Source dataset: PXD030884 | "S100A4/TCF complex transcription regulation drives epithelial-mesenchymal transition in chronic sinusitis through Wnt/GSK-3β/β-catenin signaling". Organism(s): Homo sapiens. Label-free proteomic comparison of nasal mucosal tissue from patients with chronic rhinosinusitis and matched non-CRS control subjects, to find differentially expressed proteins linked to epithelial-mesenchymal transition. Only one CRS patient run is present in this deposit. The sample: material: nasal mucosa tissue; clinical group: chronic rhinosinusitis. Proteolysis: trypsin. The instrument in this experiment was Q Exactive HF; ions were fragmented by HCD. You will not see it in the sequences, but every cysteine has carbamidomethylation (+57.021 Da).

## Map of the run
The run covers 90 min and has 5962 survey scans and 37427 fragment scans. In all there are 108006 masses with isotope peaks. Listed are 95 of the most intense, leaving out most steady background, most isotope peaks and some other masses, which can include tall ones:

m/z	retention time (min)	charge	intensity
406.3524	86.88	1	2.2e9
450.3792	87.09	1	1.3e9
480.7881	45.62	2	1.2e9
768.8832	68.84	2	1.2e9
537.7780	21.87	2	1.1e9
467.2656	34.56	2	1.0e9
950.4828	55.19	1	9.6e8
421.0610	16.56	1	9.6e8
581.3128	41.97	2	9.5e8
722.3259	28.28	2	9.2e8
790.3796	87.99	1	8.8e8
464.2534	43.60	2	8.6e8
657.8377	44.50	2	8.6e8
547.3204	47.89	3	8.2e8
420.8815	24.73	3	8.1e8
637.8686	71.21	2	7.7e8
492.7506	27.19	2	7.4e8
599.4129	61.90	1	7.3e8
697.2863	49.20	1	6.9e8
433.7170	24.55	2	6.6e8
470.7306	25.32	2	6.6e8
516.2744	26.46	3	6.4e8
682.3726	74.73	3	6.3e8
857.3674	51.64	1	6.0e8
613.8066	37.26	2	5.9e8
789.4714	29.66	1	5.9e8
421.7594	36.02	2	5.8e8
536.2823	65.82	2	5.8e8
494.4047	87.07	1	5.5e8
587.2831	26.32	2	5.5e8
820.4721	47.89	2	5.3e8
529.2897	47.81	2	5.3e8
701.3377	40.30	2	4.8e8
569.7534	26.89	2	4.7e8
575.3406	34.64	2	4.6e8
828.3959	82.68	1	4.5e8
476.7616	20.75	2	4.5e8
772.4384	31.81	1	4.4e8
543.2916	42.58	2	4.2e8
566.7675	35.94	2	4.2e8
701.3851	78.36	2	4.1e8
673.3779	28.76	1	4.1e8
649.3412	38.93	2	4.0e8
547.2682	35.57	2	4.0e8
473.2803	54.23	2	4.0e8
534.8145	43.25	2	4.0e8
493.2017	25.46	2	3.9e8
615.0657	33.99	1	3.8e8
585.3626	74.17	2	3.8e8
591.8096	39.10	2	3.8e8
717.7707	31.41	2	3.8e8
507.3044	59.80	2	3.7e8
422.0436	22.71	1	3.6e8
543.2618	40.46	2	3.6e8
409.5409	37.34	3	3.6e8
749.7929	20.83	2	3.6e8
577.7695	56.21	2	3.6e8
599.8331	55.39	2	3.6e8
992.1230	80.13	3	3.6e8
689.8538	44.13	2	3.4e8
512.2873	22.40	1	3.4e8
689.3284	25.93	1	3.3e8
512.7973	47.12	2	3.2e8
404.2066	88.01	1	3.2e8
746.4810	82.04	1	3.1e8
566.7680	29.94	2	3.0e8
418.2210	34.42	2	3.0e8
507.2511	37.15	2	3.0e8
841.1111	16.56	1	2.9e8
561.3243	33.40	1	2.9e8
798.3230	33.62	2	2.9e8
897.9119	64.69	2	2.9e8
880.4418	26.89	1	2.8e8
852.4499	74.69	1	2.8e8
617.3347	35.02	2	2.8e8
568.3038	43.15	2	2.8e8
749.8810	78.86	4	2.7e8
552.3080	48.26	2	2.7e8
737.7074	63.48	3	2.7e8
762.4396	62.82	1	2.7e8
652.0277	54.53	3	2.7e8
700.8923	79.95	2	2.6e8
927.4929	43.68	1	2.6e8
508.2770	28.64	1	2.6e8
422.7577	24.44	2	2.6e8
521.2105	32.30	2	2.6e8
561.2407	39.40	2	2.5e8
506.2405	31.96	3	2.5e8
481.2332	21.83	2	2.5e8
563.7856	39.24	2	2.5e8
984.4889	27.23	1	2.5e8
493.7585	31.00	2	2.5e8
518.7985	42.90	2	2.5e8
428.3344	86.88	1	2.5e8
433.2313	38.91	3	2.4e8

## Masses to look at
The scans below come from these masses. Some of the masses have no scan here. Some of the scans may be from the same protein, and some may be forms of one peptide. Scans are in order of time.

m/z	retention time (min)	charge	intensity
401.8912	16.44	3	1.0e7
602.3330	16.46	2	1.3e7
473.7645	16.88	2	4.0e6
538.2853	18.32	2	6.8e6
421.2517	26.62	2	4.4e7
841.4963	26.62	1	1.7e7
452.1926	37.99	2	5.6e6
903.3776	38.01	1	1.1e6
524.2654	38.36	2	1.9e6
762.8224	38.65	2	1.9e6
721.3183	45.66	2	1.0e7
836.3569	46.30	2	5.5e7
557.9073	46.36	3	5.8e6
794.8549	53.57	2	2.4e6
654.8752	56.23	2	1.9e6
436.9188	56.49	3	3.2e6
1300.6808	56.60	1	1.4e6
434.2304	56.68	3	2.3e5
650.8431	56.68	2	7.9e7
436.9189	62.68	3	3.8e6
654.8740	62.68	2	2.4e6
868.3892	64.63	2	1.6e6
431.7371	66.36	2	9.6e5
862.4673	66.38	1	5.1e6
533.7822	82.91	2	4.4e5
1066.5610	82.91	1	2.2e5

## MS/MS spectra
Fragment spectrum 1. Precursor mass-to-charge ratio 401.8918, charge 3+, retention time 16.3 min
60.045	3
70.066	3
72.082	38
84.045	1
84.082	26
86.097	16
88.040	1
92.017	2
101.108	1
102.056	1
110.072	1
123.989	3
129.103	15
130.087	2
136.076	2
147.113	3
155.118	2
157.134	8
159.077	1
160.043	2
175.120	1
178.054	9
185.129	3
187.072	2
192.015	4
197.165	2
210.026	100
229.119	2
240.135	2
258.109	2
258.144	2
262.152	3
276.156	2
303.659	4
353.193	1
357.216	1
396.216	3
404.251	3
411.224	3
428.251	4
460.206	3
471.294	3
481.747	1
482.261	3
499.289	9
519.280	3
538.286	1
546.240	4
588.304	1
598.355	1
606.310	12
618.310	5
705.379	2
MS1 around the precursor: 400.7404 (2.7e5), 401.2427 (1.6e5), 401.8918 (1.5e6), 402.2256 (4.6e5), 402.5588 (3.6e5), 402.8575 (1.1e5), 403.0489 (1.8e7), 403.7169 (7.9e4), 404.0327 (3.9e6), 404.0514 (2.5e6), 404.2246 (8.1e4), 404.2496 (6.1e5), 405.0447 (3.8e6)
Peak labels:
m/z 147.113: y1 +K
m/z 276.156: y2 +E
m/z 404.251: y3 +K
m/z 519.280: y4 +D
m/z 606.310: y5 +S
m/z 303.659: y5 2+
m/z 705.379: y6 +V
m/z 353.193: y6 2+
m/z 481.747: y9 2+ +DAA
m/z 538.286: y10 2+ +I
m/z 357.216: b3 +KID
m/z 428.251: b4 +A
m/z 499.289: b5 +A
m/z 598.355: b6 +V
m/z 129.103: y1-H2O
m/z 130.087: y1-NH3
m/z 258.144: y2-H2O
m/z 588.304: y5-H2O
m/z 411.224: b4-NH3
m/z 482.261: b5-NH3
m/z 101.108: a1
m/z 471.294: a5
m/z 396.216: precursor-NH3 3+
m/z 258.109: int. DAA
m/z 460.206: int. SDKE
m/z 60.045: imm(S)
m/z 72.082: imm(V)
m/z 84.045: imm(E-H2O)
m/z 84.082: imm(K-NH3)
m/z 86.097: imm(L/I)
m/z 88.040: imm(D)
m/z 102.056: imm(E)
Match: KIDAAVSDKEK - 0.99
From: Stromelysin-2 (MMP10, P09238)

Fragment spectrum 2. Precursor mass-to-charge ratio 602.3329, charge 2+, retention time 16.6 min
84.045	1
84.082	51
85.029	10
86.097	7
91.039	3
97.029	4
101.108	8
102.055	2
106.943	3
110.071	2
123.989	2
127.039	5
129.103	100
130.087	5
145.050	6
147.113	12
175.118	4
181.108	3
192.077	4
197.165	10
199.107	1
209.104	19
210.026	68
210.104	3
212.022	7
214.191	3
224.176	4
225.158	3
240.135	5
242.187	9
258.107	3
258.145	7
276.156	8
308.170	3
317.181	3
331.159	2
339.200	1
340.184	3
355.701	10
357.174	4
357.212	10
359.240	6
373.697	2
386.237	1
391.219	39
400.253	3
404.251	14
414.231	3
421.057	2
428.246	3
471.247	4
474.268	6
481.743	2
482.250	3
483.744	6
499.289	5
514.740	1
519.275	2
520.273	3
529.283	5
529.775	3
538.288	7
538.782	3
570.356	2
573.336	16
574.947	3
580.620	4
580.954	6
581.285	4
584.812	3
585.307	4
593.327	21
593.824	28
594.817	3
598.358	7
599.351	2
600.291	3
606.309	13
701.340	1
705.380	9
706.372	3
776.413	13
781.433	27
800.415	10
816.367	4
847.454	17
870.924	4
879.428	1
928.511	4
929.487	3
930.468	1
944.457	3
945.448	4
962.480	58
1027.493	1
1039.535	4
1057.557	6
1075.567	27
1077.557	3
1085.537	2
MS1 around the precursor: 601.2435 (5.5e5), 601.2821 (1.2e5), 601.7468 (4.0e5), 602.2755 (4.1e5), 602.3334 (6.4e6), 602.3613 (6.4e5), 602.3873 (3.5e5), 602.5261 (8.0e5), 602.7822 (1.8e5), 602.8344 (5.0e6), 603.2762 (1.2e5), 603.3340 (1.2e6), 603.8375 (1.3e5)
Same neutral mass as scan 1, at another charge and at about the same time. Recurring here: scan 1's y1, y2, y3, y4, y5, y6, y9 2+ and y10 2+.
Peak labels:
m/z 147.113: y1 +K
m/z 276.156: y2 +E
m/z 404.251: y3 +K
m/z 519.275: y4 +D
m/z 606.309: y5 +S
m/z 705.380: y6 +V
m/z 776.413: y7 +A
m/z 847.454: y8 +A
m/z 962.480: y9 +D
m/z 481.743: y9 2+
m/z 1075.567: y10 +I
m/z 538.288: y10 2+
m/z 242.187: b2 +KI
m/z 357.212: b3 +D
m/z 428.246: b4 +A
m/z 499.289: b5 +A
m/z 598.358: b6 +V
m/z 800.415: b8 +SD
m/z 928.511: b9 +K
m/z 1057.557: b10 +E
m/z 529.283: b10 2+
m/z 129.103: y1-H2O
m/z 130.087: y1-NH3
m/z 258.145: y2-H2O
m/z 386.237: y3-H2O
m/z 945.448: y9-NH3
m/z 529.775: y10-NH3 2+
m/z 224.176: b2-H2O
m/z 225.158: b2-NH3
m/z 339.200: b3-H2O
m/z 340.184: b3-NH3
m/z 1039.535: b10-H2O
m/z 520.273: b10-H2O 2+
m/z 101.108: a1
m/z 214.191: a2
m/z 400.253: a4
m/z 593.327: precursor-H2O 2+
m/z 593.824: precursor-NH3 2+
m/z 258.107: int. DAA
m/z 331.159: int. SDK
m/z 84.045: imm(E-H2O)
m/z 84.082: imm(K-NH3)
m/z 86.097: imm(L/I)
m/z 102.055: imm(E)
Match: KIDAAVSDKEK - 0.99
From: Stromelysin-2 (MMP10, P09238)

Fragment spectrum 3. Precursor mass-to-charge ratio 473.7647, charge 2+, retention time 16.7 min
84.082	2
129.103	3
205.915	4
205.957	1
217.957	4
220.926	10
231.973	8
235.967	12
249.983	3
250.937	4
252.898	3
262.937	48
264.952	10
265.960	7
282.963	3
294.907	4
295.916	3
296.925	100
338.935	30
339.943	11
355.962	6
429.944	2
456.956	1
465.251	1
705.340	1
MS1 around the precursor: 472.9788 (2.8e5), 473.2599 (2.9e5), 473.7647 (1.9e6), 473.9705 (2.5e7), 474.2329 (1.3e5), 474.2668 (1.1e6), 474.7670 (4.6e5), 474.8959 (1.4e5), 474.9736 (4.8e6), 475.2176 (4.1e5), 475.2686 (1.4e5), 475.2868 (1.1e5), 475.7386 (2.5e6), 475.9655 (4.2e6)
Peak labels:
m/z 705.340: y7
m/z 129.103: y1-H2O
m/z 465.251: precursor-NH3 2+
m/z 84.082: imm(K-NH3)
Match: KIDAAVSDK - 0.60; alternatively anything else - 0.40
From: Stromelysin-2 (MMP10, P09238), if the peptide is right

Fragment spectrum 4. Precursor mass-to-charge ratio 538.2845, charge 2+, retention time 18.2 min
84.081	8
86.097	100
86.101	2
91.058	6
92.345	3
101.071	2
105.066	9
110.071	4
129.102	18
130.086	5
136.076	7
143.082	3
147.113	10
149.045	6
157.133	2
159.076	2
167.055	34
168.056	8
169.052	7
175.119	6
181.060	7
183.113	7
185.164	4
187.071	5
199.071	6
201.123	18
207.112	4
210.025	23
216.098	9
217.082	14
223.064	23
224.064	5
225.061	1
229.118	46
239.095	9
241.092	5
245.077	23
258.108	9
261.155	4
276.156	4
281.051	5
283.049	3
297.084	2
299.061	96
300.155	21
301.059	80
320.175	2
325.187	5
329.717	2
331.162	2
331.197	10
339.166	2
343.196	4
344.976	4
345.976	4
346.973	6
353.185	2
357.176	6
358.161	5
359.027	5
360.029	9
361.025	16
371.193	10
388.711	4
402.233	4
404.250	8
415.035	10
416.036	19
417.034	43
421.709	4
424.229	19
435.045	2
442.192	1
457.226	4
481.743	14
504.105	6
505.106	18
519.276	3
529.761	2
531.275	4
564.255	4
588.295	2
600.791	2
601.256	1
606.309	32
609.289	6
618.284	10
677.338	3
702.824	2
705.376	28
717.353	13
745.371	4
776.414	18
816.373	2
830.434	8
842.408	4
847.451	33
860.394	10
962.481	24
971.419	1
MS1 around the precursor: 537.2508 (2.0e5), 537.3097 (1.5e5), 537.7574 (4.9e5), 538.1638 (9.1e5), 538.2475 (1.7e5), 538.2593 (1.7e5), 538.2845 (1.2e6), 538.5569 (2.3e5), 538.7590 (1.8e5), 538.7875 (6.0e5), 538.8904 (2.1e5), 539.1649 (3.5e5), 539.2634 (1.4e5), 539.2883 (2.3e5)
Compared with scan 2, this peptide measures about 128.10 Da lighter. The peaks in common include that scan's y3, y4, y5, y6, y7, y8, y9 and y9 2+. Moved by the same mass: scan 2's b3 to 229.118 (b2 here), b4 to 300.155 (b3 here), b5 to 371.193 (b4 here).
Peak labels:
m/z 147.113: y1 +K
m/z 276.156: y2 +E
m/z 404.250: y3 +K
m/z 519.276: y4 +D
m/z 606.309: y5 +S
m/z 705.376: y6 +V
m/z 776.414: y7 +A
m/z 388.711: y7 2+
m/z 847.451: y8 +A
m/z 424.229: y8 2+
m/z 962.481: y9 +D
m/z 481.743: y9 2+
m/z 229.118: b2 +ID
m/z 300.155: b3 +A
m/z 371.193: b4 +A
m/z 129.102: y1-H2O
m/z 130.086: y1-NH3
m/z 588.295: y5-H2O
m/z 353.185: b4-H2O
m/z 201.123: a2
m/z 343.196: a4
m/z 258.108: int. DAA
m/z 331.162: int. SDK
m/z 357.176: int. DAAV
m/z 84.081: imm(K-NH3)
m/z 86.097: imm(L/I)
Match: IDAAVSDKEK - 0.99
From: Stromelysin-2 (MMP10, P09238)

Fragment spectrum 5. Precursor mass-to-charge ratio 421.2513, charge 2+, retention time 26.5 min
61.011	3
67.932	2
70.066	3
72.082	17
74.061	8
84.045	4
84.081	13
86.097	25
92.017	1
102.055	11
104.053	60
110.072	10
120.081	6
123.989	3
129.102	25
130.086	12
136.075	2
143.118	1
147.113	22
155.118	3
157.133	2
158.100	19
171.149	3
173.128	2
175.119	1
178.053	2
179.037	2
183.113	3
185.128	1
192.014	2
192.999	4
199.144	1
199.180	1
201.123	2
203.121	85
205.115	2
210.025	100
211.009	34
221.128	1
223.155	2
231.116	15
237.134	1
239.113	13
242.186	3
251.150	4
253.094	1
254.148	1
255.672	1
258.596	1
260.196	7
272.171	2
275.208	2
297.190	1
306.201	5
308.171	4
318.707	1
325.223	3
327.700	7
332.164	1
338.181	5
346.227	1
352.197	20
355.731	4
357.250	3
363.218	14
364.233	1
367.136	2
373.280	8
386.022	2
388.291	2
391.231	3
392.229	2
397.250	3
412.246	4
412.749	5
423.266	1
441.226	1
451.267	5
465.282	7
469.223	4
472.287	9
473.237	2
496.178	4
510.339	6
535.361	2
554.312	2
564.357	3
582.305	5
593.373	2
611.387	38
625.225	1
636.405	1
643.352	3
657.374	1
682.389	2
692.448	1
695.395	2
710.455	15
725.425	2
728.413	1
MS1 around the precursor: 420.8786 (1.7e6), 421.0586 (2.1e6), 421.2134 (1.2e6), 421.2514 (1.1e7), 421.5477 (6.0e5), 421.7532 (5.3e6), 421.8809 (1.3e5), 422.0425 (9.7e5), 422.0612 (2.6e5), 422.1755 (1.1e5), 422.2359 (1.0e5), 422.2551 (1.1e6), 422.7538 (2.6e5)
Peak labels:
m/z 147.113: y1 +K
m/z 260.196: y2 +L
m/z 373.280: y3 +I
m/z 510.339: y4 +H
m/z 255.672: y4 2+
m/z 611.387: y5 +T
m/z 306.201: y5 2+
m/z 710.455: y6 +V
m/z 355.731: y6 2+
m/z 231.116: b2 +MV
m/z 332.164: b3 +T
m/z 469.223: b4 +H
m/z 582.305: b5 +I
m/z 695.395: b6 +L
m/z 129.102: y1-H2O
m/z 130.086: y1-NH3
m/z 242.186: y2-H2O
m/z 593.373: y5-H2O
m/z 297.190: y5-H2O 2+
m/z 692.448: y6-H2O
m/z 203.121: a2
m/z 441.226: a4
m/z 554.312: a5
m/z 412.246: precursor-H2O 2+
m/z 173.128: int. VT-CO
m/z 183.113: int. VT-H2O
m/z 201.123: int. VT
m/z 223.155: int. HI-CO
m/z 239.113: int. TH
m/z 251.150: int. HI
m/z 338.181: int. VTH
m/z 352.197: int. THI
m/z 364.233: int. HIL
m/z 451.267: int. VTHI
m/z 465.282: int. THIL
m/z 72.082: imm(V)
m/z 74.061: imm(T)
m/z 84.081: imm(K-NH3)
m/z 86.097: imm(L/I)
m/z 104.053: imm(M)
m/z 110.072: imm(H)
Match: MVTHILK - 0.99
From: Stromelysin-2 (MMP10, P09238)

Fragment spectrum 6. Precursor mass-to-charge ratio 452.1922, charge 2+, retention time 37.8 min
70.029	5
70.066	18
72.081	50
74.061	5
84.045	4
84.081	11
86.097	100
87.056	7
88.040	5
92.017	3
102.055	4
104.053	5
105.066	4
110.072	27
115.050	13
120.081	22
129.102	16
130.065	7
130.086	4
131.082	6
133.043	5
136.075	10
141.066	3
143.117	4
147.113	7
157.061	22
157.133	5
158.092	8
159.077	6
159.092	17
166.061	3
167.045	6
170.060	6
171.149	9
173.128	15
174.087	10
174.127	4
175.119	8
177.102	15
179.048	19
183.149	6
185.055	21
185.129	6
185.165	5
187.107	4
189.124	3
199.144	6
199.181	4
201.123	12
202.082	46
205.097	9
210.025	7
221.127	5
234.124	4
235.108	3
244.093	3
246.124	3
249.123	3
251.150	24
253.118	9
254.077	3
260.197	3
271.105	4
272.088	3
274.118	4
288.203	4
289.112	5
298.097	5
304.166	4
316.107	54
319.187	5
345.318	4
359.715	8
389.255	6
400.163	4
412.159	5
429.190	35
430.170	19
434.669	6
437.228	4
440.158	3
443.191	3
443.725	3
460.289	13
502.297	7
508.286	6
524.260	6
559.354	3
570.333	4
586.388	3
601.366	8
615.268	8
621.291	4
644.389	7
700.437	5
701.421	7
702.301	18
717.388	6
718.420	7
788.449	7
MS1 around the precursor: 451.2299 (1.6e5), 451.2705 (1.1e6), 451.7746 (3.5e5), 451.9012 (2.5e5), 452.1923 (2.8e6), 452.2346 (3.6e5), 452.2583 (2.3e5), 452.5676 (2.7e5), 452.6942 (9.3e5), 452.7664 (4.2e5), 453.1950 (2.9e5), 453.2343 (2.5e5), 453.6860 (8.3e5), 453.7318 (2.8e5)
Peak labels:
m/z 179.048: y1 +C
m/z 316.107: y2 +H
m/z 429.190: y3 +L
m/z 615.268: y4 +W
m/z 702.301: y5 +S
m/z 202.082: b2 +SN
m/z 289.112: b3 +S
m/z 298.097: y2-H2O
m/z 400.163: y6-NH3 2+
m/z 185.055: b2-NH3
m/z 271.105: b3-H2O
m/z 272.088: b3-NH3
m/z 174.087: a2
m/z 443.191: precursor-H2O 2+
m/z 437.228: int. WLH
m/z 524.260: int. SWLH
m/z 86.097: imm(L/I)
m/z 87.056: imm(N)
m/z 110.072: imm(H)
m/z 133.043: imm(C(cam))
m/z 159.092: imm(W)
Match: SNSWLHC - 0.98
From: Stromelysin-2 (MMP10, P09238)

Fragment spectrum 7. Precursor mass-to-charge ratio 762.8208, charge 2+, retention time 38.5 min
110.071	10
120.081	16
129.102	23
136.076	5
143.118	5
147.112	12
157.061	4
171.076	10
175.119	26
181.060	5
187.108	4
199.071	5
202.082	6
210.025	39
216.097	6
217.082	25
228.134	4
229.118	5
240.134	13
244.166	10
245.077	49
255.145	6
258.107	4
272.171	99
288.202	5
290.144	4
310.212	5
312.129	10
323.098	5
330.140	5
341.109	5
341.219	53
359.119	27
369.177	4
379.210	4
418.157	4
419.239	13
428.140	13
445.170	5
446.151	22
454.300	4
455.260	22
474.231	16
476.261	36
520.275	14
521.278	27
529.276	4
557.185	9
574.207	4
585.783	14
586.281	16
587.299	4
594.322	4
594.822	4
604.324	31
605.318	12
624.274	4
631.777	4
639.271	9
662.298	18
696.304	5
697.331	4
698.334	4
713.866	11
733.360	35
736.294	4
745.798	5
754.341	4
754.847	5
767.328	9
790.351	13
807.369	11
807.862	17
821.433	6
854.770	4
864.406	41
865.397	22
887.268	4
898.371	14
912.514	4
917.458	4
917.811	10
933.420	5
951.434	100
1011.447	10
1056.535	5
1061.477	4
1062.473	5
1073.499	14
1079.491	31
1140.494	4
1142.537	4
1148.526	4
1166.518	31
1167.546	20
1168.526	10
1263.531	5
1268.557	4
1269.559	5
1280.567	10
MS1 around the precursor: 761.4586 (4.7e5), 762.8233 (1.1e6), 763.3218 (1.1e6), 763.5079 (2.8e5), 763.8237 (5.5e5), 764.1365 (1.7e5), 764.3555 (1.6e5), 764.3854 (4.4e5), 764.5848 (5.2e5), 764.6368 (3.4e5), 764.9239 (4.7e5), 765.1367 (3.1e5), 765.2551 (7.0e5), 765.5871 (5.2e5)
Peak labels:
m/z 175.119: y1 +R
m/z 272.171: y2 +P
m/z 419.239: y3 +F
m/z 476.261: y4 +G
m/z 604.324: y5 +Q
m/z 733.360: y6 +E
m/z 864.406: y7 +M
m/z 951.434: y8 +S
m/z 1079.491: y9 +Q
m/z 1166.518: y10 +S
m/z 1280.567: y11 +N
m/z 245.077: b2 +DE
m/z 359.119: b3 +N
m/z 446.151: b4 +S
m/z 574.207: b5 +Q
m/z 255.145: y2-NH3
m/z 933.420: y8-H2O
m/z 1061.477: y9-H2O
m/z 1062.473: y9-NH3
m/z 1263.531: y11-NH3
m/z 631.777: y11-H2O 2+
m/z 696.304: y12-H2O 2+
m/z 341.109: b3-H2O
m/z 428.140: b4-H2O
m/z 557.185: b5-NH3
m/z 217.082: a2
m/z 418.157: a4
m/z 202.082: int. NS
m/z 216.097: int. SQ
m/z 258.107: int. EQ
m/z 312.129: int. NSQ-H2O
m/z 330.140: int. NSQ
m/z 120.081: imm(F)
Match: DENSQSMEQGFPR - 0.99
From: Stromelysin-2 (MMP10, P09238)

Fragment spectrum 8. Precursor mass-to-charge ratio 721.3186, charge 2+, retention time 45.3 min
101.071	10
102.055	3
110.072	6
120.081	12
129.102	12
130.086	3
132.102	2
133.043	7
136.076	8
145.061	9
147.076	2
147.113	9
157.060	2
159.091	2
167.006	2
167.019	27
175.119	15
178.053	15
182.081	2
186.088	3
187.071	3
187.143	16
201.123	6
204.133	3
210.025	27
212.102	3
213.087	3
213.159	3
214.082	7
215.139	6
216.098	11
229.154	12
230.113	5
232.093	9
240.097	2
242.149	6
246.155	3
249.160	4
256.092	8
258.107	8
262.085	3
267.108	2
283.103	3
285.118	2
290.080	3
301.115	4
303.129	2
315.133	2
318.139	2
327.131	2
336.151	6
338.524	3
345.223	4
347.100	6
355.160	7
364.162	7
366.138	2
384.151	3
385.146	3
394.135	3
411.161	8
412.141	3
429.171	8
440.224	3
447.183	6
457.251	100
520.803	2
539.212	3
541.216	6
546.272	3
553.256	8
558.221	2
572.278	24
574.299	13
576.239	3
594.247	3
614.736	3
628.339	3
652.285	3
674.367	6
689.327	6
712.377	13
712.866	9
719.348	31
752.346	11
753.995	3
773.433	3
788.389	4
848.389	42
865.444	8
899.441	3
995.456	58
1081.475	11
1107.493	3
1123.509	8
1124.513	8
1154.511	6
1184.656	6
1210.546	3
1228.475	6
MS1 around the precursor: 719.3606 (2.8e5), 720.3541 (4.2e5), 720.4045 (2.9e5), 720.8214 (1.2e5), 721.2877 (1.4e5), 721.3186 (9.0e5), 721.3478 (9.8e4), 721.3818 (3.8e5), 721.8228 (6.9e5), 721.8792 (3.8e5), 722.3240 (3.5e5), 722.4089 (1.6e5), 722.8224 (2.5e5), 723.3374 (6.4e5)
Peak labels:
m/z 175.119: y1 +R
m/z 246.155: y2 +A
m/z 457.251: y4 +PN
m/z 572.278: y5 +D
m/z 719.348: y6 +F
m/z 848.389: y7 +E
m/z 995.456: y8 +F
m/z 1123.509: y9 +Q
m/z 1210.546: y10 +S
m/z 145.061: b2 +SG
m/z 232.093: b3 +S
m/z 447.183: b5 +SQ
m/z 594.247: b6 +F
m/z 440.224: y4-NH3
m/z 553.256: y9-H2O 2+
m/z 214.082: b3-H2O
m/z 301.115: b4-H2O
m/z 429.171: b5-H2O
m/z 576.239: b6-H2O
m/z 186.088: int. NA
m/z 212.102: int. PN
m/z 213.087: int. DP
m/z 216.098: int. SQ
m/z 285.118: int. SSQ-H2O
m/z 303.129: int. SSQ
m/z 327.131: int. DPN
m/z 539.212: int. FEFD
m/z 101.071: imm(Q)
m/z 102.055: imm(E)
m/z 120.081: imm(F)
m/z 1124.513: y9 iso1
Match: SGSSQFEFDPNAR - 0.99
From: Stromelysin-2 (MMP10, P09238)

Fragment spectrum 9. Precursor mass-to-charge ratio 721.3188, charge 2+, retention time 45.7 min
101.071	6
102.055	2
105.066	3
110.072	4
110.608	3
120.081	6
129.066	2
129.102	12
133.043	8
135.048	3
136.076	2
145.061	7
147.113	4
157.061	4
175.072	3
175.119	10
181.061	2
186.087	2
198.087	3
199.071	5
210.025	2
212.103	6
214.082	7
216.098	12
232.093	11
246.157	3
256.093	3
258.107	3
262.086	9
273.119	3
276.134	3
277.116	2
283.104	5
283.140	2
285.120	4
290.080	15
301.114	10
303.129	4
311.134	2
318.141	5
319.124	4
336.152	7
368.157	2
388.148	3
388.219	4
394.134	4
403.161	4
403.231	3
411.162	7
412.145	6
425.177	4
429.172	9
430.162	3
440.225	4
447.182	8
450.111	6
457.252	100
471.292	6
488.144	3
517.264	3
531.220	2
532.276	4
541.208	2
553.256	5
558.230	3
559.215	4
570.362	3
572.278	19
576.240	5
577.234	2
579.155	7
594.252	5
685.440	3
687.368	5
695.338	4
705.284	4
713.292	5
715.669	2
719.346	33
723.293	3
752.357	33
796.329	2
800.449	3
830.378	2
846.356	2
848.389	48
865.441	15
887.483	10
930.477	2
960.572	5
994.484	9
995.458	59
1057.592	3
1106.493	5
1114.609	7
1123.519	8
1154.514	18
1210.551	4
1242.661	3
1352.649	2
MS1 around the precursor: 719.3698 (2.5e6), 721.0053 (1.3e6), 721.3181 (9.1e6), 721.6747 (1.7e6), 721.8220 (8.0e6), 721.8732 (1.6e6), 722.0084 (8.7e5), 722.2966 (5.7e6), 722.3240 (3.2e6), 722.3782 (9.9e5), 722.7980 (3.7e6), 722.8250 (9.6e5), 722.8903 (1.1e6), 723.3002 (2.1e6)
The same precursor as scan 8 and at about the same time. Recurring here: that scan's y2, y4, y5, y6, y7, y8, y9 and y10.
Peak labels:
m/z 175.119: y1 +R
m/z 246.157: y2 +A
m/z 457.252: y4 +PN
m/z 572.278: y5 +D
m/z 719.346: y6 +F
m/z 848.389: y7 +E
m/z 995.458: y8 +F
m/z 1123.519: y9 +Q
m/z 1210.551: y10 +S
m/z 145.061: b2 +SG
m/z 232.093: b3 +S
m/z 319.124: b4 +S
m/z 447.182: b5 +Q
m/z 594.252: b6 +F
m/z 723.293: b7 +E
m/z 440.225: y4-NH3
m/z 830.378: y7-H2O
m/z 1106.493: y9-NH3
m/z 553.256: y9-H2O 2+
m/z 214.082: b3-H2O
m/z 301.114: b4-H2O
m/z 429.172: b5-H2O
m/z 430.162: b5-NH3
m/z 576.240: b6-H2O
m/z 705.284: b7-H2O
m/z 157.061: int. SS-H2O
m/z 175.072: int. SS
m/z 186.087: int. NA
m/z 198.087: int. SQ-H2O
m/z 212.103: int. PN
m/z 216.098: int. SQ
m/z 276.134: int. QF
m/z 277.116: int. FE
m/z 283.140: int. PNA
m/z 285.120: int. SSQ-H2O
m/z 303.129: int. SSQ
m/z 101.071: imm(Q)
m/z 102.055: imm(E)
m/z 120.081: imm(F)
Match: SGSSQFEFDPNAR - 0.99
From: Stromelysin-2 (MMP10, P09238)

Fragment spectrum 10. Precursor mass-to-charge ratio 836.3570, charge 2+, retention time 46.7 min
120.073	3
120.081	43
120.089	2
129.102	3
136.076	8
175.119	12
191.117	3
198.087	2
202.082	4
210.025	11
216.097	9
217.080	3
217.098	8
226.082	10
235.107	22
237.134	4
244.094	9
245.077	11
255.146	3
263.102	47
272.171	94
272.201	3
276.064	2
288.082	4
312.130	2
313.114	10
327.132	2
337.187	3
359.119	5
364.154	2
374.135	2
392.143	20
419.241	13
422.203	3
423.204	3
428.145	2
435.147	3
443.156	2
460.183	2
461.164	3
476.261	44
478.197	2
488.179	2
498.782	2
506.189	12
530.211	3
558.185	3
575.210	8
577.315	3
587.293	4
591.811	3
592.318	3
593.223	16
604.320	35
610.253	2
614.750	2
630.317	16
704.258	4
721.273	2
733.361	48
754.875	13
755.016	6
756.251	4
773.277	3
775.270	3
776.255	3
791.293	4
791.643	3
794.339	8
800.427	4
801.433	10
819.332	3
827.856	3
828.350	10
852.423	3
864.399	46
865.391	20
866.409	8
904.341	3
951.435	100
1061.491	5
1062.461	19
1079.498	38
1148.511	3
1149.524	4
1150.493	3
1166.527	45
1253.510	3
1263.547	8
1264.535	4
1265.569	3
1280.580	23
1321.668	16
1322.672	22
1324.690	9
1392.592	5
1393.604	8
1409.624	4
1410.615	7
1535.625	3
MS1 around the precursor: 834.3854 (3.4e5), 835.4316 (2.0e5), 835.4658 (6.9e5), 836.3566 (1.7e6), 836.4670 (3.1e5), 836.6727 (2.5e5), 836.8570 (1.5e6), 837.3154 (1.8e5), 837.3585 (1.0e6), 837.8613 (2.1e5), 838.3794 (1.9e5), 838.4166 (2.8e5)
Compared with scan 7, this peptide measures about 147.07 Da heavier. Recurring here: scan 7's y4, y5, y6, y7, y8, y9, y10 and y11. Shifted by that mass: scan 7's b2 to 392.143 (b3 here), b3 to 506.189 (b4 here), b4 to 593.223 (b5 here), b5 to 721.273 (b6 here).
Peak labels:
m/z 175.119: y1 +R
m/z 272.171: y2 +P
m/z 419.241: y3 +F
m/z 476.261: y4 +G
m/z 604.320: y5 +Q
m/z 733.361: y6 +E
m/z 864.399: y7 +M
m/z 951.435: y8 +S
m/z 1079.498: y9 +Q
m/z 1166.527: y10 +S
m/z 1280.580: y11 +N
m/z 1409.624: y12 +E
m/z 263.102: b2 +FD
m/z 392.143: b3 +E
m/z 506.189: b4 +N
m/z 593.223: b5 +S
m/z 721.273: b6 +Q
m/z 255.146: y2-NH3
m/z 587.293: y5-NH3
m/z 1061.491: y9-H2O
m/z 1062.461: y9-NH3
m/z 1148.511: y10-H2O
m/z 1263.547: y11-NH3
m/z 1392.592: y12-NH3
m/z 374.135: b3-H2O
m/z 488.179: b4-H2O
m/z 575.210: b5-H2O
m/z 704.258: b6-NH3
m/z 791.293: b7-NH3
m/z 235.107: a2
m/z 364.154: a3
m/z 478.197: a4
m/z 827.856: precursor-NH3 2+
m/z 198.087: int. SQ-H2O
m/z 202.082: int. NS
m/z 216.097: int. SQ
m/z 217.080: int. DE-CO
m/z 226.082: int. EN-H2O
m/z 244.094: int. EN
m/z 245.077: int. DE
m/z 359.119: int. DEN
m/z 120.081: imm(F)
m/z 1149.524: y10-H2O iso1
m/z 1393.604: y12-NH3 iso1
Match: FDENSQSMEQGFPR - 0.99
From: Stromelysin-2 (MMP10, P09238)

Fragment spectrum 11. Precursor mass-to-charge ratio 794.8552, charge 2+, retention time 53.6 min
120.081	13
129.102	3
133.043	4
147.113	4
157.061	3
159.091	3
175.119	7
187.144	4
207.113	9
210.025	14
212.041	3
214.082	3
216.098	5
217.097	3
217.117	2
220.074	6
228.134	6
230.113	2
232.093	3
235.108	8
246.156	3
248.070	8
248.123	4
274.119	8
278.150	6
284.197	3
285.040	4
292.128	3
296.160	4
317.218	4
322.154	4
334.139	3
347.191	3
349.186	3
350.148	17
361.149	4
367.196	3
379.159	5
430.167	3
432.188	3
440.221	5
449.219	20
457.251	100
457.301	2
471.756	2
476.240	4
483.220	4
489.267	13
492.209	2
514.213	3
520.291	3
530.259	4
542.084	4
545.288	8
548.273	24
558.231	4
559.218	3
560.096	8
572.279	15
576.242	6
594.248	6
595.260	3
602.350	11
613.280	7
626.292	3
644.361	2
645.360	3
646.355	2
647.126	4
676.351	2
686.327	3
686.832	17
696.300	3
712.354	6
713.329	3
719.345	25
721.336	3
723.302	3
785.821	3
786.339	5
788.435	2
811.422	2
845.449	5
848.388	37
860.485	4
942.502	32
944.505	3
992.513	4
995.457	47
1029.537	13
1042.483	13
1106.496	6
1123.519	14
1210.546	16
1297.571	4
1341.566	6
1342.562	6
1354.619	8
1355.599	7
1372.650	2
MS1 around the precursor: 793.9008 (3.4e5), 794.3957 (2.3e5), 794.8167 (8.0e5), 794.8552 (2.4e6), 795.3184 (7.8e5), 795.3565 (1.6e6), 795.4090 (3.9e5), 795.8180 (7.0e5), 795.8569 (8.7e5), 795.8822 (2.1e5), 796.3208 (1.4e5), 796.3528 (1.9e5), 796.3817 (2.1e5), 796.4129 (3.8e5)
Against scan 9, the neutral mass is about 147.07 Da heavier. Shared peaks include scan 9's y2, y4, y5, y6, y7, y8, y9 and y10. Moved by the same mass: scan 9's b2 to 292.128 (b3 here), b3 to 379.159 (b4 here), b5 to 594.248 (b6 here).
Peak labels:
m/z 175.119: y1 +R
m/z 246.156: y2 +A
m/z 457.251: y4 +PN
m/z 572.279: y5 +D
m/z 719.345: y6 +F
m/z 848.388: y7 +E
m/z 995.457: y8 +F
m/z 1123.519: y9 +Q
m/z 1210.546: y10 +S
m/z 1297.571: y11 +S
m/z 235.108: b2 +FS
m/z 292.128: b3 +G
m/z 379.159: b4 +S
m/z 594.248: b6 +SQ
m/z 440.221: y4-NH3
m/z 1106.496: y9-NH3
m/z 217.097: b2-H2O
m/z 274.119: b3-H2O
m/z 361.149: b4-H2O
m/z 576.242: b6-H2O
m/z 723.302: b7-H2O
m/z 207.113: a2
m/z 786.339: precursor-NH3 2+
m/z 214.082: int. SGS-H2O
m/z 216.098: int. SQ
m/z 232.093: int. SGS
m/z 492.209: int. SQFE
m/z 120.081: imm(F)
Match: FSGSSQFEFDPNAR - 0.99
From: Stromelysin-2 (MMP10, P09238)

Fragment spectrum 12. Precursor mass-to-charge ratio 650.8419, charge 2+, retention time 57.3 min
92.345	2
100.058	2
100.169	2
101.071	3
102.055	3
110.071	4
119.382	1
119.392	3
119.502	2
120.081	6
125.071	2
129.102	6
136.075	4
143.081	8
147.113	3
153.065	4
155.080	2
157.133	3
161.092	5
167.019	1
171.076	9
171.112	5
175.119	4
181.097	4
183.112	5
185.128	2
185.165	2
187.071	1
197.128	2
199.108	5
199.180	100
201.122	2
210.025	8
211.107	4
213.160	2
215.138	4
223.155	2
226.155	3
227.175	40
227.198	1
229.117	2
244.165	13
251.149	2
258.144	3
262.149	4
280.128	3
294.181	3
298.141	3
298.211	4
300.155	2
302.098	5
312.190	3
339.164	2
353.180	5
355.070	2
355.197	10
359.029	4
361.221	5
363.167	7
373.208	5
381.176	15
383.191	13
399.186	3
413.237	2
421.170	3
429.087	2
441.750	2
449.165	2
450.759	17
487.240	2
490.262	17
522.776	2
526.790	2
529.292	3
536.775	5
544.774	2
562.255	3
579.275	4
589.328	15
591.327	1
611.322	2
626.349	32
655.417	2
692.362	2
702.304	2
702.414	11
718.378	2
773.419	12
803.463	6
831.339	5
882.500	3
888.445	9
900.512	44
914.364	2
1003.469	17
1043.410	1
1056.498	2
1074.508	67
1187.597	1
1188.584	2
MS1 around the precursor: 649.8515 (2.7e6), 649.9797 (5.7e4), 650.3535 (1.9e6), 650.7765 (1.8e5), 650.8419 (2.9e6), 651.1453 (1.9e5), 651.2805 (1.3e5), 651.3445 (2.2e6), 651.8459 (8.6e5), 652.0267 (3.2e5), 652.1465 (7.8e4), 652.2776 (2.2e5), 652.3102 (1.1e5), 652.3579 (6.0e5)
Peak labels:
m/z 147.113: y1 +K
m/z 244.165: y2 +P
m/z 373.208: y3 +E
m/z 529.292: y5 +GV
m/z 626.349: y6 +P
m/z 773.419: y7 +F
m/z 888.445: y8 +D
m/z 1003.469: y9 +D
m/z 1074.508: y10 +A
m/z 1187.597: y11 +I
m/z 227.175: b2 +LI
m/z 298.211: b3 +A
m/z 413.237: b4 +D
m/z 129.102: y1-H2O
m/z 226.155: y2-H2O
m/z 355.197: y3-H2O
m/z 1056.498: y10-H2O
m/z 199.180: a2
m/z 155.080: int. PG
m/z 157.133: int. IA-CO
m/z 185.128: int. IA
m/z 187.071: int. AD
m/z 201.122: int. VE-CO
m/z 211.107: int. VE-H2O
m/z 229.117: int. VE
m/z 300.155: int. IAD
m/z 302.098: int. ADD
m/z 383.191: int. PGVE
m/z 449.165: int. ADDF
m/z 102.055: imm(E)
m/z 120.081: imm(F)
Match: LIADDFPGVEPK - 0.99
From: Stromelysin-2 (MMP10, P09238)

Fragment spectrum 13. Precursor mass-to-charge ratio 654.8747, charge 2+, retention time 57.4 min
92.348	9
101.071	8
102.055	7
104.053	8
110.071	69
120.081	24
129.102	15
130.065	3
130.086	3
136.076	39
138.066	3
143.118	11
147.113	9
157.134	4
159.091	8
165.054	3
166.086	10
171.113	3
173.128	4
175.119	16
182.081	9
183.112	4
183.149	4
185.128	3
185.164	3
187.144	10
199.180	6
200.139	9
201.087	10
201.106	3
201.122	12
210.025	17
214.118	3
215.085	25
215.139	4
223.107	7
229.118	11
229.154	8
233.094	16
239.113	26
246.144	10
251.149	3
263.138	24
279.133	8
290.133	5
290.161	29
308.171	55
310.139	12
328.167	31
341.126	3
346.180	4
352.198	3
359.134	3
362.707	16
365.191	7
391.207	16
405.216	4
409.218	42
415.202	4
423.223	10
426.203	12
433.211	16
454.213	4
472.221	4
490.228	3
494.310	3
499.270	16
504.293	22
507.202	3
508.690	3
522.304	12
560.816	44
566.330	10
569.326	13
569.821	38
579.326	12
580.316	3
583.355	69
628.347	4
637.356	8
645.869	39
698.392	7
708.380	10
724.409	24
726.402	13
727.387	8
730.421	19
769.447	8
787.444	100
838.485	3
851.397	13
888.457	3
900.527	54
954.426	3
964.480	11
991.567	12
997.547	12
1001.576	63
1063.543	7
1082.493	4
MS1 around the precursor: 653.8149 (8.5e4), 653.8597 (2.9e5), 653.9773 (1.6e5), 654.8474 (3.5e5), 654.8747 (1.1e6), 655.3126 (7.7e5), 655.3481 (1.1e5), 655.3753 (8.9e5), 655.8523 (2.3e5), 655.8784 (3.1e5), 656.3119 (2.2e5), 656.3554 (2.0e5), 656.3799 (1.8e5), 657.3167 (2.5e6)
Peak labels:
m/z 175.119: y1 +R
m/z 583.355: y5
m/z 730.421: y6 +F
m/z 787.444: y7 +G
m/z 900.527: y8 +L
m/z 1001.576: y9 +T
m/z 569.821: y10 2+ +H
m/z 171.113: b2 +GI
m/z 308.171: b3 +H
m/z 409.218: b4 +T
m/z 522.304: b5 +L
m/z 579.326: b6 +G
m/z 566.330: y5-NH3
m/z 560.816: y10-H2O 2+
m/z 391.207: b4-H2O
m/z 504.293: b5-H2O
m/z 708.380: b7-H2O
m/z 143.118: a2
m/z 494.310: a5
m/z 645.869: precursor-H2O 2+
m/z 187.144: int. TL-CO
m/z 215.139: int. TL
m/z 239.113: int. HT
m/z 251.149: int. IH
m/z 352.198: int. IHT
m/z 110.071: imm(H)
m/z 120.081: imm(F)
Match: GIHTLGFPPTIR - 0.99
From: Stromelysin-2 (MMP10, P09238)

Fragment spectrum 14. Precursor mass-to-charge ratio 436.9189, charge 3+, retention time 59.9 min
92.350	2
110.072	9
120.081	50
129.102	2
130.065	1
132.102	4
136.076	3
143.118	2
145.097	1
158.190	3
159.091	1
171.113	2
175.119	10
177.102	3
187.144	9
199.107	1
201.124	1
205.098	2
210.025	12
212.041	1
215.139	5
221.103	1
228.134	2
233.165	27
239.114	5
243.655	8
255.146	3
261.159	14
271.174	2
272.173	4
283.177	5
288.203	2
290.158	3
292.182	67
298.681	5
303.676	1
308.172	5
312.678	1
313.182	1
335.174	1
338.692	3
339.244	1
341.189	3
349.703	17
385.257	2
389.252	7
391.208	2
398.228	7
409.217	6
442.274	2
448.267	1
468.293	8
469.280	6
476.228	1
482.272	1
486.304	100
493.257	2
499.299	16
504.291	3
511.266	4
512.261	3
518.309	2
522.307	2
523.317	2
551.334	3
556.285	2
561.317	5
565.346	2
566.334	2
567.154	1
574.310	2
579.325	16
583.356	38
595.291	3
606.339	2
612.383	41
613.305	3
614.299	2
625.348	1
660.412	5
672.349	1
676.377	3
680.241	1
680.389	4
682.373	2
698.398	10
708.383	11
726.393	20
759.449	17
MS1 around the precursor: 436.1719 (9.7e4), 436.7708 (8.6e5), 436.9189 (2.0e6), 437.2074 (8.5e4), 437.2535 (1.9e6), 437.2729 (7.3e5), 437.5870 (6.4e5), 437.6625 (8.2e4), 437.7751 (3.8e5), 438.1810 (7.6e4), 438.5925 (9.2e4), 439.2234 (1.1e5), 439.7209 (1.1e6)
Same neutral mass as scan 13, at another charge, but 2 min later. The peaks in common include scan 13's b2, b3, b4, b5, b6, y1 and y5.
Peak labels:
m/z 175.119: y1 +R
m/z 288.203: y2 +I
m/z 389.252: y3 +T
m/z 486.304: y4 +P
m/z 243.655: y4 2+
m/z 583.356: y5 +P
m/z 292.182: y5 2+
m/z 171.113: b2 +GI
m/z 308.172: b3 +H
m/z 409.217: b4 +T
m/z 522.307: b5 +L
m/z 579.325: b6 +G
m/z 726.393: b7 +F
m/z 271.174: y2-NH3
m/z 468.293: y4-H2O
m/z 469.280: y4-NH3
m/z 565.346: y5-H2O
m/z 566.334: y5-NH3
m/z 283.177: y5-H2O 2+
m/z 290.158: b3-H2O
m/z 391.208: b4-H2O
m/z 504.291: b5-H2O
m/z 561.317: b6-H2O
m/z 708.383: b7-H2O
m/z 143.118: a2
m/z 551.334: a6
m/z 698.398: a7
m/z 177.102: int. GF-CO
m/z 187.144: int. TL-CO
m/z 199.107: int. PT
m/z 205.098: int. GF
m/z 215.139: int. TL
m/z 221.103: int. HT-H2O
m/z 239.114: int. HT
m/z 110.072: imm(H)
m/z 120.081: imm(F)
Match: GIHTLGFPPTIR - 0.99
From: Stromelysin-2 (MMP10, P09238)

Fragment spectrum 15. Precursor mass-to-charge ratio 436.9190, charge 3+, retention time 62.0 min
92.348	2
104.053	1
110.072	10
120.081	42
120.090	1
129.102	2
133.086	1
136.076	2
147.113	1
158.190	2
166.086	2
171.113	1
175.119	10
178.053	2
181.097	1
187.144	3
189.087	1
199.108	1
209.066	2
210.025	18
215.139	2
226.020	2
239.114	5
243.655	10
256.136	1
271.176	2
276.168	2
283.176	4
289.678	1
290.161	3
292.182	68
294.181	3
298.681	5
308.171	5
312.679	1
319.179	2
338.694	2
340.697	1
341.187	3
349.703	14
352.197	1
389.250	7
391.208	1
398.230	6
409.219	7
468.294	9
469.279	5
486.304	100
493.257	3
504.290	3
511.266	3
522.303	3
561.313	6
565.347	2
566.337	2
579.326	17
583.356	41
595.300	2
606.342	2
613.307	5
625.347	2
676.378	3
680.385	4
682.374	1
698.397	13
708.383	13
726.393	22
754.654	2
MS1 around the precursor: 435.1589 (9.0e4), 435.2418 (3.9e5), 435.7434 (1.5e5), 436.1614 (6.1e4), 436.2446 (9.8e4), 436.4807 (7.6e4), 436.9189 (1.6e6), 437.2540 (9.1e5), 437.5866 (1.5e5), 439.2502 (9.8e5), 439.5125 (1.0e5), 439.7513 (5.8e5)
Same precursor as scan 14, but 2 min later. The peaks in common include scan 14's b6, b7, y1, y3, y4, y4 2+, y5 and y5 2+.
Peak labels:
m/z 175.119: y1 +R
m/z 389.250: y3 +TI
m/z 486.304: y4 +P
m/z 243.655: y4 2+
m/z 583.356: y5 +P
m/z 292.182: y5 2+
m/z 171.113: b2 +GI
m/z 308.171: b3 +H
m/z 409.219: b4 +T
m/z 522.303: b5 +L
m/z 579.326: b6 +G
m/z 726.393: b7 +F
m/z 271.176: y2-NH3
m/z 468.294: y4-H2O
m/z 469.279: y4-NH3
m/z 565.347: y5-H2O
m/z 283.176: y5-H2O 2+
m/z 391.208: b4-H2O
m/z 504.290: b5-H2O
m/z 561.313: b6-H2O
m/z 708.383: b7-H2O
m/z 698.397: a7
m/z 181.097: int. PT-H2O
m/z 187.144: int. TL-CO
m/z 199.108: int. PT
m/z 215.139: int. TL
m/z 239.114: int. HT
m/z 352.197: int. IHT
m/z 110.072: imm(H)
m/z 120.081: imm(F)
Match: GIHTLGFPPTIR - 0.99
From: Stromelysin-2 (MMP10, P09238)

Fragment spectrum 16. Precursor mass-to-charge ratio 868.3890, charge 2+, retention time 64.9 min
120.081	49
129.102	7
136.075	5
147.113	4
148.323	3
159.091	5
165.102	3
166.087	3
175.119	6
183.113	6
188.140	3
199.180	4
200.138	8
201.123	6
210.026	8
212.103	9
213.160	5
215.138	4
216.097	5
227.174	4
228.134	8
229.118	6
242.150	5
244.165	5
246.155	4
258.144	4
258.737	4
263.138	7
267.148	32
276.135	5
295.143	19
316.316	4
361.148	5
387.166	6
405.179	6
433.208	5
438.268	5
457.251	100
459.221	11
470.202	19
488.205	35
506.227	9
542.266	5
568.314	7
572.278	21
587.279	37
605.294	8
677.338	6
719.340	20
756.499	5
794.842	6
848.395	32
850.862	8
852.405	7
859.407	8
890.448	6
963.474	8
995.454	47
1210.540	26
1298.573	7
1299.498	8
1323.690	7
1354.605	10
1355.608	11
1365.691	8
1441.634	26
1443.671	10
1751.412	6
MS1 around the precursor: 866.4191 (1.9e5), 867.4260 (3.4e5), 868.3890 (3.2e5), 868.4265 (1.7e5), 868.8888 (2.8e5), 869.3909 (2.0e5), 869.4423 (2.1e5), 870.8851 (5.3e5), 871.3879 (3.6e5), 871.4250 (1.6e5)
Against scan 11, this peptide measures about 147.07 Da heavier. Recurring here: that scan's y1, y2, y4, y5, y6, y7, y8 and y10.
Peak labels:
m/z 175.119: y1 +R
m/z 246.155: y2 +A
m/z 457.251: y4 +PN
m/z 572.278: y5 +D
m/z 719.340: y6 +F
m/z 848.395: y7 +E
m/z 995.454: y8 +F
m/z 1210.540: y10 +SQ
m/z 1354.605: y12 +GS
m/z 1441.634: y13 +S
m/z 794.842: y14 2+ +F
m/z 295.143: b2 +FF
m/z 267.148: a2
m/z 212.103: int. PN
m/z 216.097: int. SQ
m/z 276.135: int. QF
m/z 387.166: int. QFE-H2O
m/z 405.179: int. QFE
m/z 120.081: imm(F)
m/z 1355.608: y12 iso1
Match: FFSGSSQFEFDPNAR - 0.99
From: Stromelysin-2 (MMP10, P09238)

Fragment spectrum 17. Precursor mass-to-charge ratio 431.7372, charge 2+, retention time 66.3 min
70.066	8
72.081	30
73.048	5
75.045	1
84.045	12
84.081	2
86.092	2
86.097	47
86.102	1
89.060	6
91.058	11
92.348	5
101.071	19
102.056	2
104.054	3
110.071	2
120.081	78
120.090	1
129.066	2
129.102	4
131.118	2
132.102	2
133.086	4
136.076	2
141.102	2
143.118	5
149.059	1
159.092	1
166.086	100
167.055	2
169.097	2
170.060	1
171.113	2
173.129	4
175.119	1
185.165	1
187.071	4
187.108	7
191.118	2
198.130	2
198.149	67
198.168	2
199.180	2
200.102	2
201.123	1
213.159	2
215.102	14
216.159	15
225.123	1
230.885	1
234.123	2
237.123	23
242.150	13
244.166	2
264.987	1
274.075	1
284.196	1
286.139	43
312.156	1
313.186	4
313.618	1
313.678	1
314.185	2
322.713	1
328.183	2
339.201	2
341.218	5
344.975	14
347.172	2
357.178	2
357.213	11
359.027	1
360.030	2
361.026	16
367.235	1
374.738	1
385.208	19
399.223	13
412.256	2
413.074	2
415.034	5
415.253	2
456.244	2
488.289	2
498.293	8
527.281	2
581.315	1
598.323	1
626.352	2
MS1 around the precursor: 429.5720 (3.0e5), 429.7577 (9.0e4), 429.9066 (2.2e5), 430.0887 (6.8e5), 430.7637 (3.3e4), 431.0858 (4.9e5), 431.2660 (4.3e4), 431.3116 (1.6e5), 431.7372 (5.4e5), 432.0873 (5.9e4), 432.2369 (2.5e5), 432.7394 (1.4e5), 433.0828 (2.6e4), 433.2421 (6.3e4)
Peak labels:
m/z 166.086: y1 +F
m/z 237.123: y2 +A
m/z 215.102: b2 +VD
m/z 286.139: b3 +A
m/z 385.208: b4 +V
m/z 498.293: b5 +L
m/z 626.352: b6 +Q
m/z 347.172: y3-H2O
m/z 187.108: a2
m/z 357.213: a4
m/z 143.118: int. AV-CO
m/z 171.113: int. AV
m/z 185.165: int. VL-CO
m/z 187.071: int. DA
m/z 200.102: int. QA
m/z 213.159: int. VL
m/z 242.150: int. LQ
m/z 284.196: int. AVL
m/z 313.186: int. LQA
m/z 341.218: int. VLQ
m/z 399.223: int. DAVL
m/z 412.256: int. AVLQ
m/z 72.081: imm(V)
m/z 84.045: imm(Q-NH3)
m/z 86.097: imm(L/I)
m/z 101.071: imm(Q)
m/z 120.081: imm(F)
Match: VDAVLQAF - 0.98
From: Stromelysin-2 (MMP10, P09238)

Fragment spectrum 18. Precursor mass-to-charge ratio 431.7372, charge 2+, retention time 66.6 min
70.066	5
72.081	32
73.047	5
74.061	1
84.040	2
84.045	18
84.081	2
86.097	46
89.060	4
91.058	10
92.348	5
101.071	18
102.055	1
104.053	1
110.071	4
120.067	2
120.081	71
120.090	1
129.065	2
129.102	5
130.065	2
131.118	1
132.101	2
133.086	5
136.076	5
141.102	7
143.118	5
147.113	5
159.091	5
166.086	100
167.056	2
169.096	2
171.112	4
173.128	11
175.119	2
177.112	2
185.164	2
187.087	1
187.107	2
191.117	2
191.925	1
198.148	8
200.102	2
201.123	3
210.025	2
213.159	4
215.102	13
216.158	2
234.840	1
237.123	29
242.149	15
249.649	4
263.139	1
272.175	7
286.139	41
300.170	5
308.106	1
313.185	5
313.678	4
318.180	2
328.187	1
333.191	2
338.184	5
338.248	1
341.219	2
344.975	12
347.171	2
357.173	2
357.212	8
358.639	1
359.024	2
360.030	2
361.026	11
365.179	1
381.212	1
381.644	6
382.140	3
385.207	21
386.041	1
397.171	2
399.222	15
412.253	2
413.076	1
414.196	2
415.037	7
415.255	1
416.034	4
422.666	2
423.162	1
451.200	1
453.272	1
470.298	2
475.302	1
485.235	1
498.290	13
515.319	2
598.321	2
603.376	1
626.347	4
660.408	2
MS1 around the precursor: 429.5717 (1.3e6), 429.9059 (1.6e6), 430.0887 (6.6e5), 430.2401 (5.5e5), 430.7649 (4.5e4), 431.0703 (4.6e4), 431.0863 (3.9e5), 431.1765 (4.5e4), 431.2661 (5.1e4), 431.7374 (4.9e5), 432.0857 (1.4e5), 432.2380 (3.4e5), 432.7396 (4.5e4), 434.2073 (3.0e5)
Same precursor as scan 17 and at about the same time. Recurring here: scan 17's b2, b3, b4, b5, b6, y1 and y2.
Peak labels:
m/z 166.086: y1 +F
m/z 237.123: y2 +A
m/z 365.179: y3 +Q
m/z 215.102: b2 +VD
m/z 286.139: b3 +A
m/z 385.207: b4 +V
m/z 498.290: b5 +L
m/z 626.347: b6 +Q
m/z 347.171: y3-H2O
m/z 187.107: a2
m/z 357.212: a4
m/z 470.298: a5
m/z 143.118: int. AV-CO
m/z 171.112: int. AV
m/z 185.164: int. VL-CO
m/z 200.102: int. QA
m/z 213.159: int. VL
m/z 242.149: int. LQ
m/z 313.185: int. LQA
m/z 341.219: int. VLQ
m/z 399.222: int. DAVL
m/z 412.253: int. AVLQ
m/z 72.081: imm(V)
m/z 84.045: imm(Q-NH3)
m/z 86.097: imm(L/I)
m/z 101.071: imm(Q)
m/z 120.081: imm(F)
Match: VDAVLQAF - 0.98
From: Stromelysin-2 (MMP10, P09238)

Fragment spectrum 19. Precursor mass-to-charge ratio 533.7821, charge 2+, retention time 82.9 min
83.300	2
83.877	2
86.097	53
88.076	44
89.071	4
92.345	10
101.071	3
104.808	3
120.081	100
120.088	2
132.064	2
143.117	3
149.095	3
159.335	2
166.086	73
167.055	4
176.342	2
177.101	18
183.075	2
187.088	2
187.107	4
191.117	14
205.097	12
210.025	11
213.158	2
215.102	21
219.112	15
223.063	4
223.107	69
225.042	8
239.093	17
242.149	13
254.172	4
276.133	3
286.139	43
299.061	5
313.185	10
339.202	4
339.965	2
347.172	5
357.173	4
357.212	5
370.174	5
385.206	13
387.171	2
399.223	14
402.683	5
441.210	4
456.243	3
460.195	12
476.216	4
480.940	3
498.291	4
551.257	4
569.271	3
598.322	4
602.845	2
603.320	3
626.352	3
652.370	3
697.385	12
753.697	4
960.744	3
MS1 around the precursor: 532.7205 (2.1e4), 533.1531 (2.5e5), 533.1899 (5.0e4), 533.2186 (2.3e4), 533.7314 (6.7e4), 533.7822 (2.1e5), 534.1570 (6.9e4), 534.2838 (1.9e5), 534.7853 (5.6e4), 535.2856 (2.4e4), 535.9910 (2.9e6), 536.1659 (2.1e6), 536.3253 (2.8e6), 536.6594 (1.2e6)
Relative to scan 17, this peptide measures about 204.09 Da heavier. Shared peaks include that scan's b2, b3, b4, b5, b6 and y1. Shifted by that mass: scan 17's y2 to 441.210 (y4 here).
Peak labels:
m/z 166.086: y1 +F
m/z 223.107: y2 +G
m/z 370.174: y3 +F
m/z 441.210: y4 +A
m/z 569.271: y5 +Q
m/z 215.102: b2 +VD
m/z 286.139: b3 +A
m/z 385.206: b4 +V
m/z 498.291: b5 +L
m/z 626.352: b6 +Q
m/z 697.385: b7 +A
m/z 205.097: y2-H2O
m/z 187.107: a2
m/z 357.212: a4
m/z 191.117: int. AF-CO
m/z 213.158: int. VL
m/z 219.112: int. AF
m/z 242.149: int. LQ
m/z 276.133: int. AFG
m/z 313.185: int. LQA
m/z 347.172: int. QAF
m/z 399.223: int. DAVL
m/z 86.097: imm(L/I)
m/z 101.071: imm(Q)
m/z 120.081: imm(F)
Match: VDAVLQAFGF - 0.99
From: Stromelysin-2 (MMP10, P09238)

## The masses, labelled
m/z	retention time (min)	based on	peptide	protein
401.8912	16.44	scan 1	KIDAAVSDKEK	MMP10
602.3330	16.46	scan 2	KIDAAVSDKEK	MMP10
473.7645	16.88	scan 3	KIDAAVSDK (uncertain)	MMP10, if the peptide is right
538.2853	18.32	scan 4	IDAAVSDKEK	MMP10
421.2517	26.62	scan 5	MVTHILK	MMP10
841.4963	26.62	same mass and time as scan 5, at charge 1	MVTHILK	MMP10
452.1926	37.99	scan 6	SNSWLHC	MMP10
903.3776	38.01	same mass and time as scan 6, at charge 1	SNSWLHC	MMP10
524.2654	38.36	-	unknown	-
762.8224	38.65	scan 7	DENSQSMEQGFPR	MMP10
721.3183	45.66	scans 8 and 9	SGSSQFEFDPNAR	MMP10
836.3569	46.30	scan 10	FDENSQSMEQGFPR	MMP10
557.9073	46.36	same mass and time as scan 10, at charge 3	FDENSQSMEQGFPR	MMP10
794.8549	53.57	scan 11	FSGSSQFEFDPNAR	MMP10
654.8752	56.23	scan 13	GIHTLGFPPTIR	MMP10
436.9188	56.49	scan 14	GIHTLGFPPTIR	MMP10
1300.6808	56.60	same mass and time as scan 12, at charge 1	LIADDFPGVEPK	MMP10
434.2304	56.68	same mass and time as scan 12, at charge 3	LIADDFPGVEPK	MMP10
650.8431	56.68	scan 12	LIADDFPGVEPK	MMP10
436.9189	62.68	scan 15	GIHTLGFPPTIR	MMP10
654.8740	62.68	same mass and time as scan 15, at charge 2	GIHTLGFPPTIR	MMP10
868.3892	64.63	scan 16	FFSGSSQFEFDPNAR	MMP10
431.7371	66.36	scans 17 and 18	VDAVLQAF	MMP10
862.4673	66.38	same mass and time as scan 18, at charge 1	VDAVLQAF	MMP10
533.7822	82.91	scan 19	VDAVLQAFGF	MMP10
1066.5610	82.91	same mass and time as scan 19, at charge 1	VDAVLQAFGF	MMP10

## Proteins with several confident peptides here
- Scans 1, 2, 4, 5, 6, 7, 8, 9, 10, 11, 12, 13, 14, 15, 16, 17, 18 and 19: 13 peptides of Stromelysin-2 (MMP10, P09238). These scans cover residues 374-396, 410-445 and 448-476 of its 476 residues. Scan 3 may belong here too.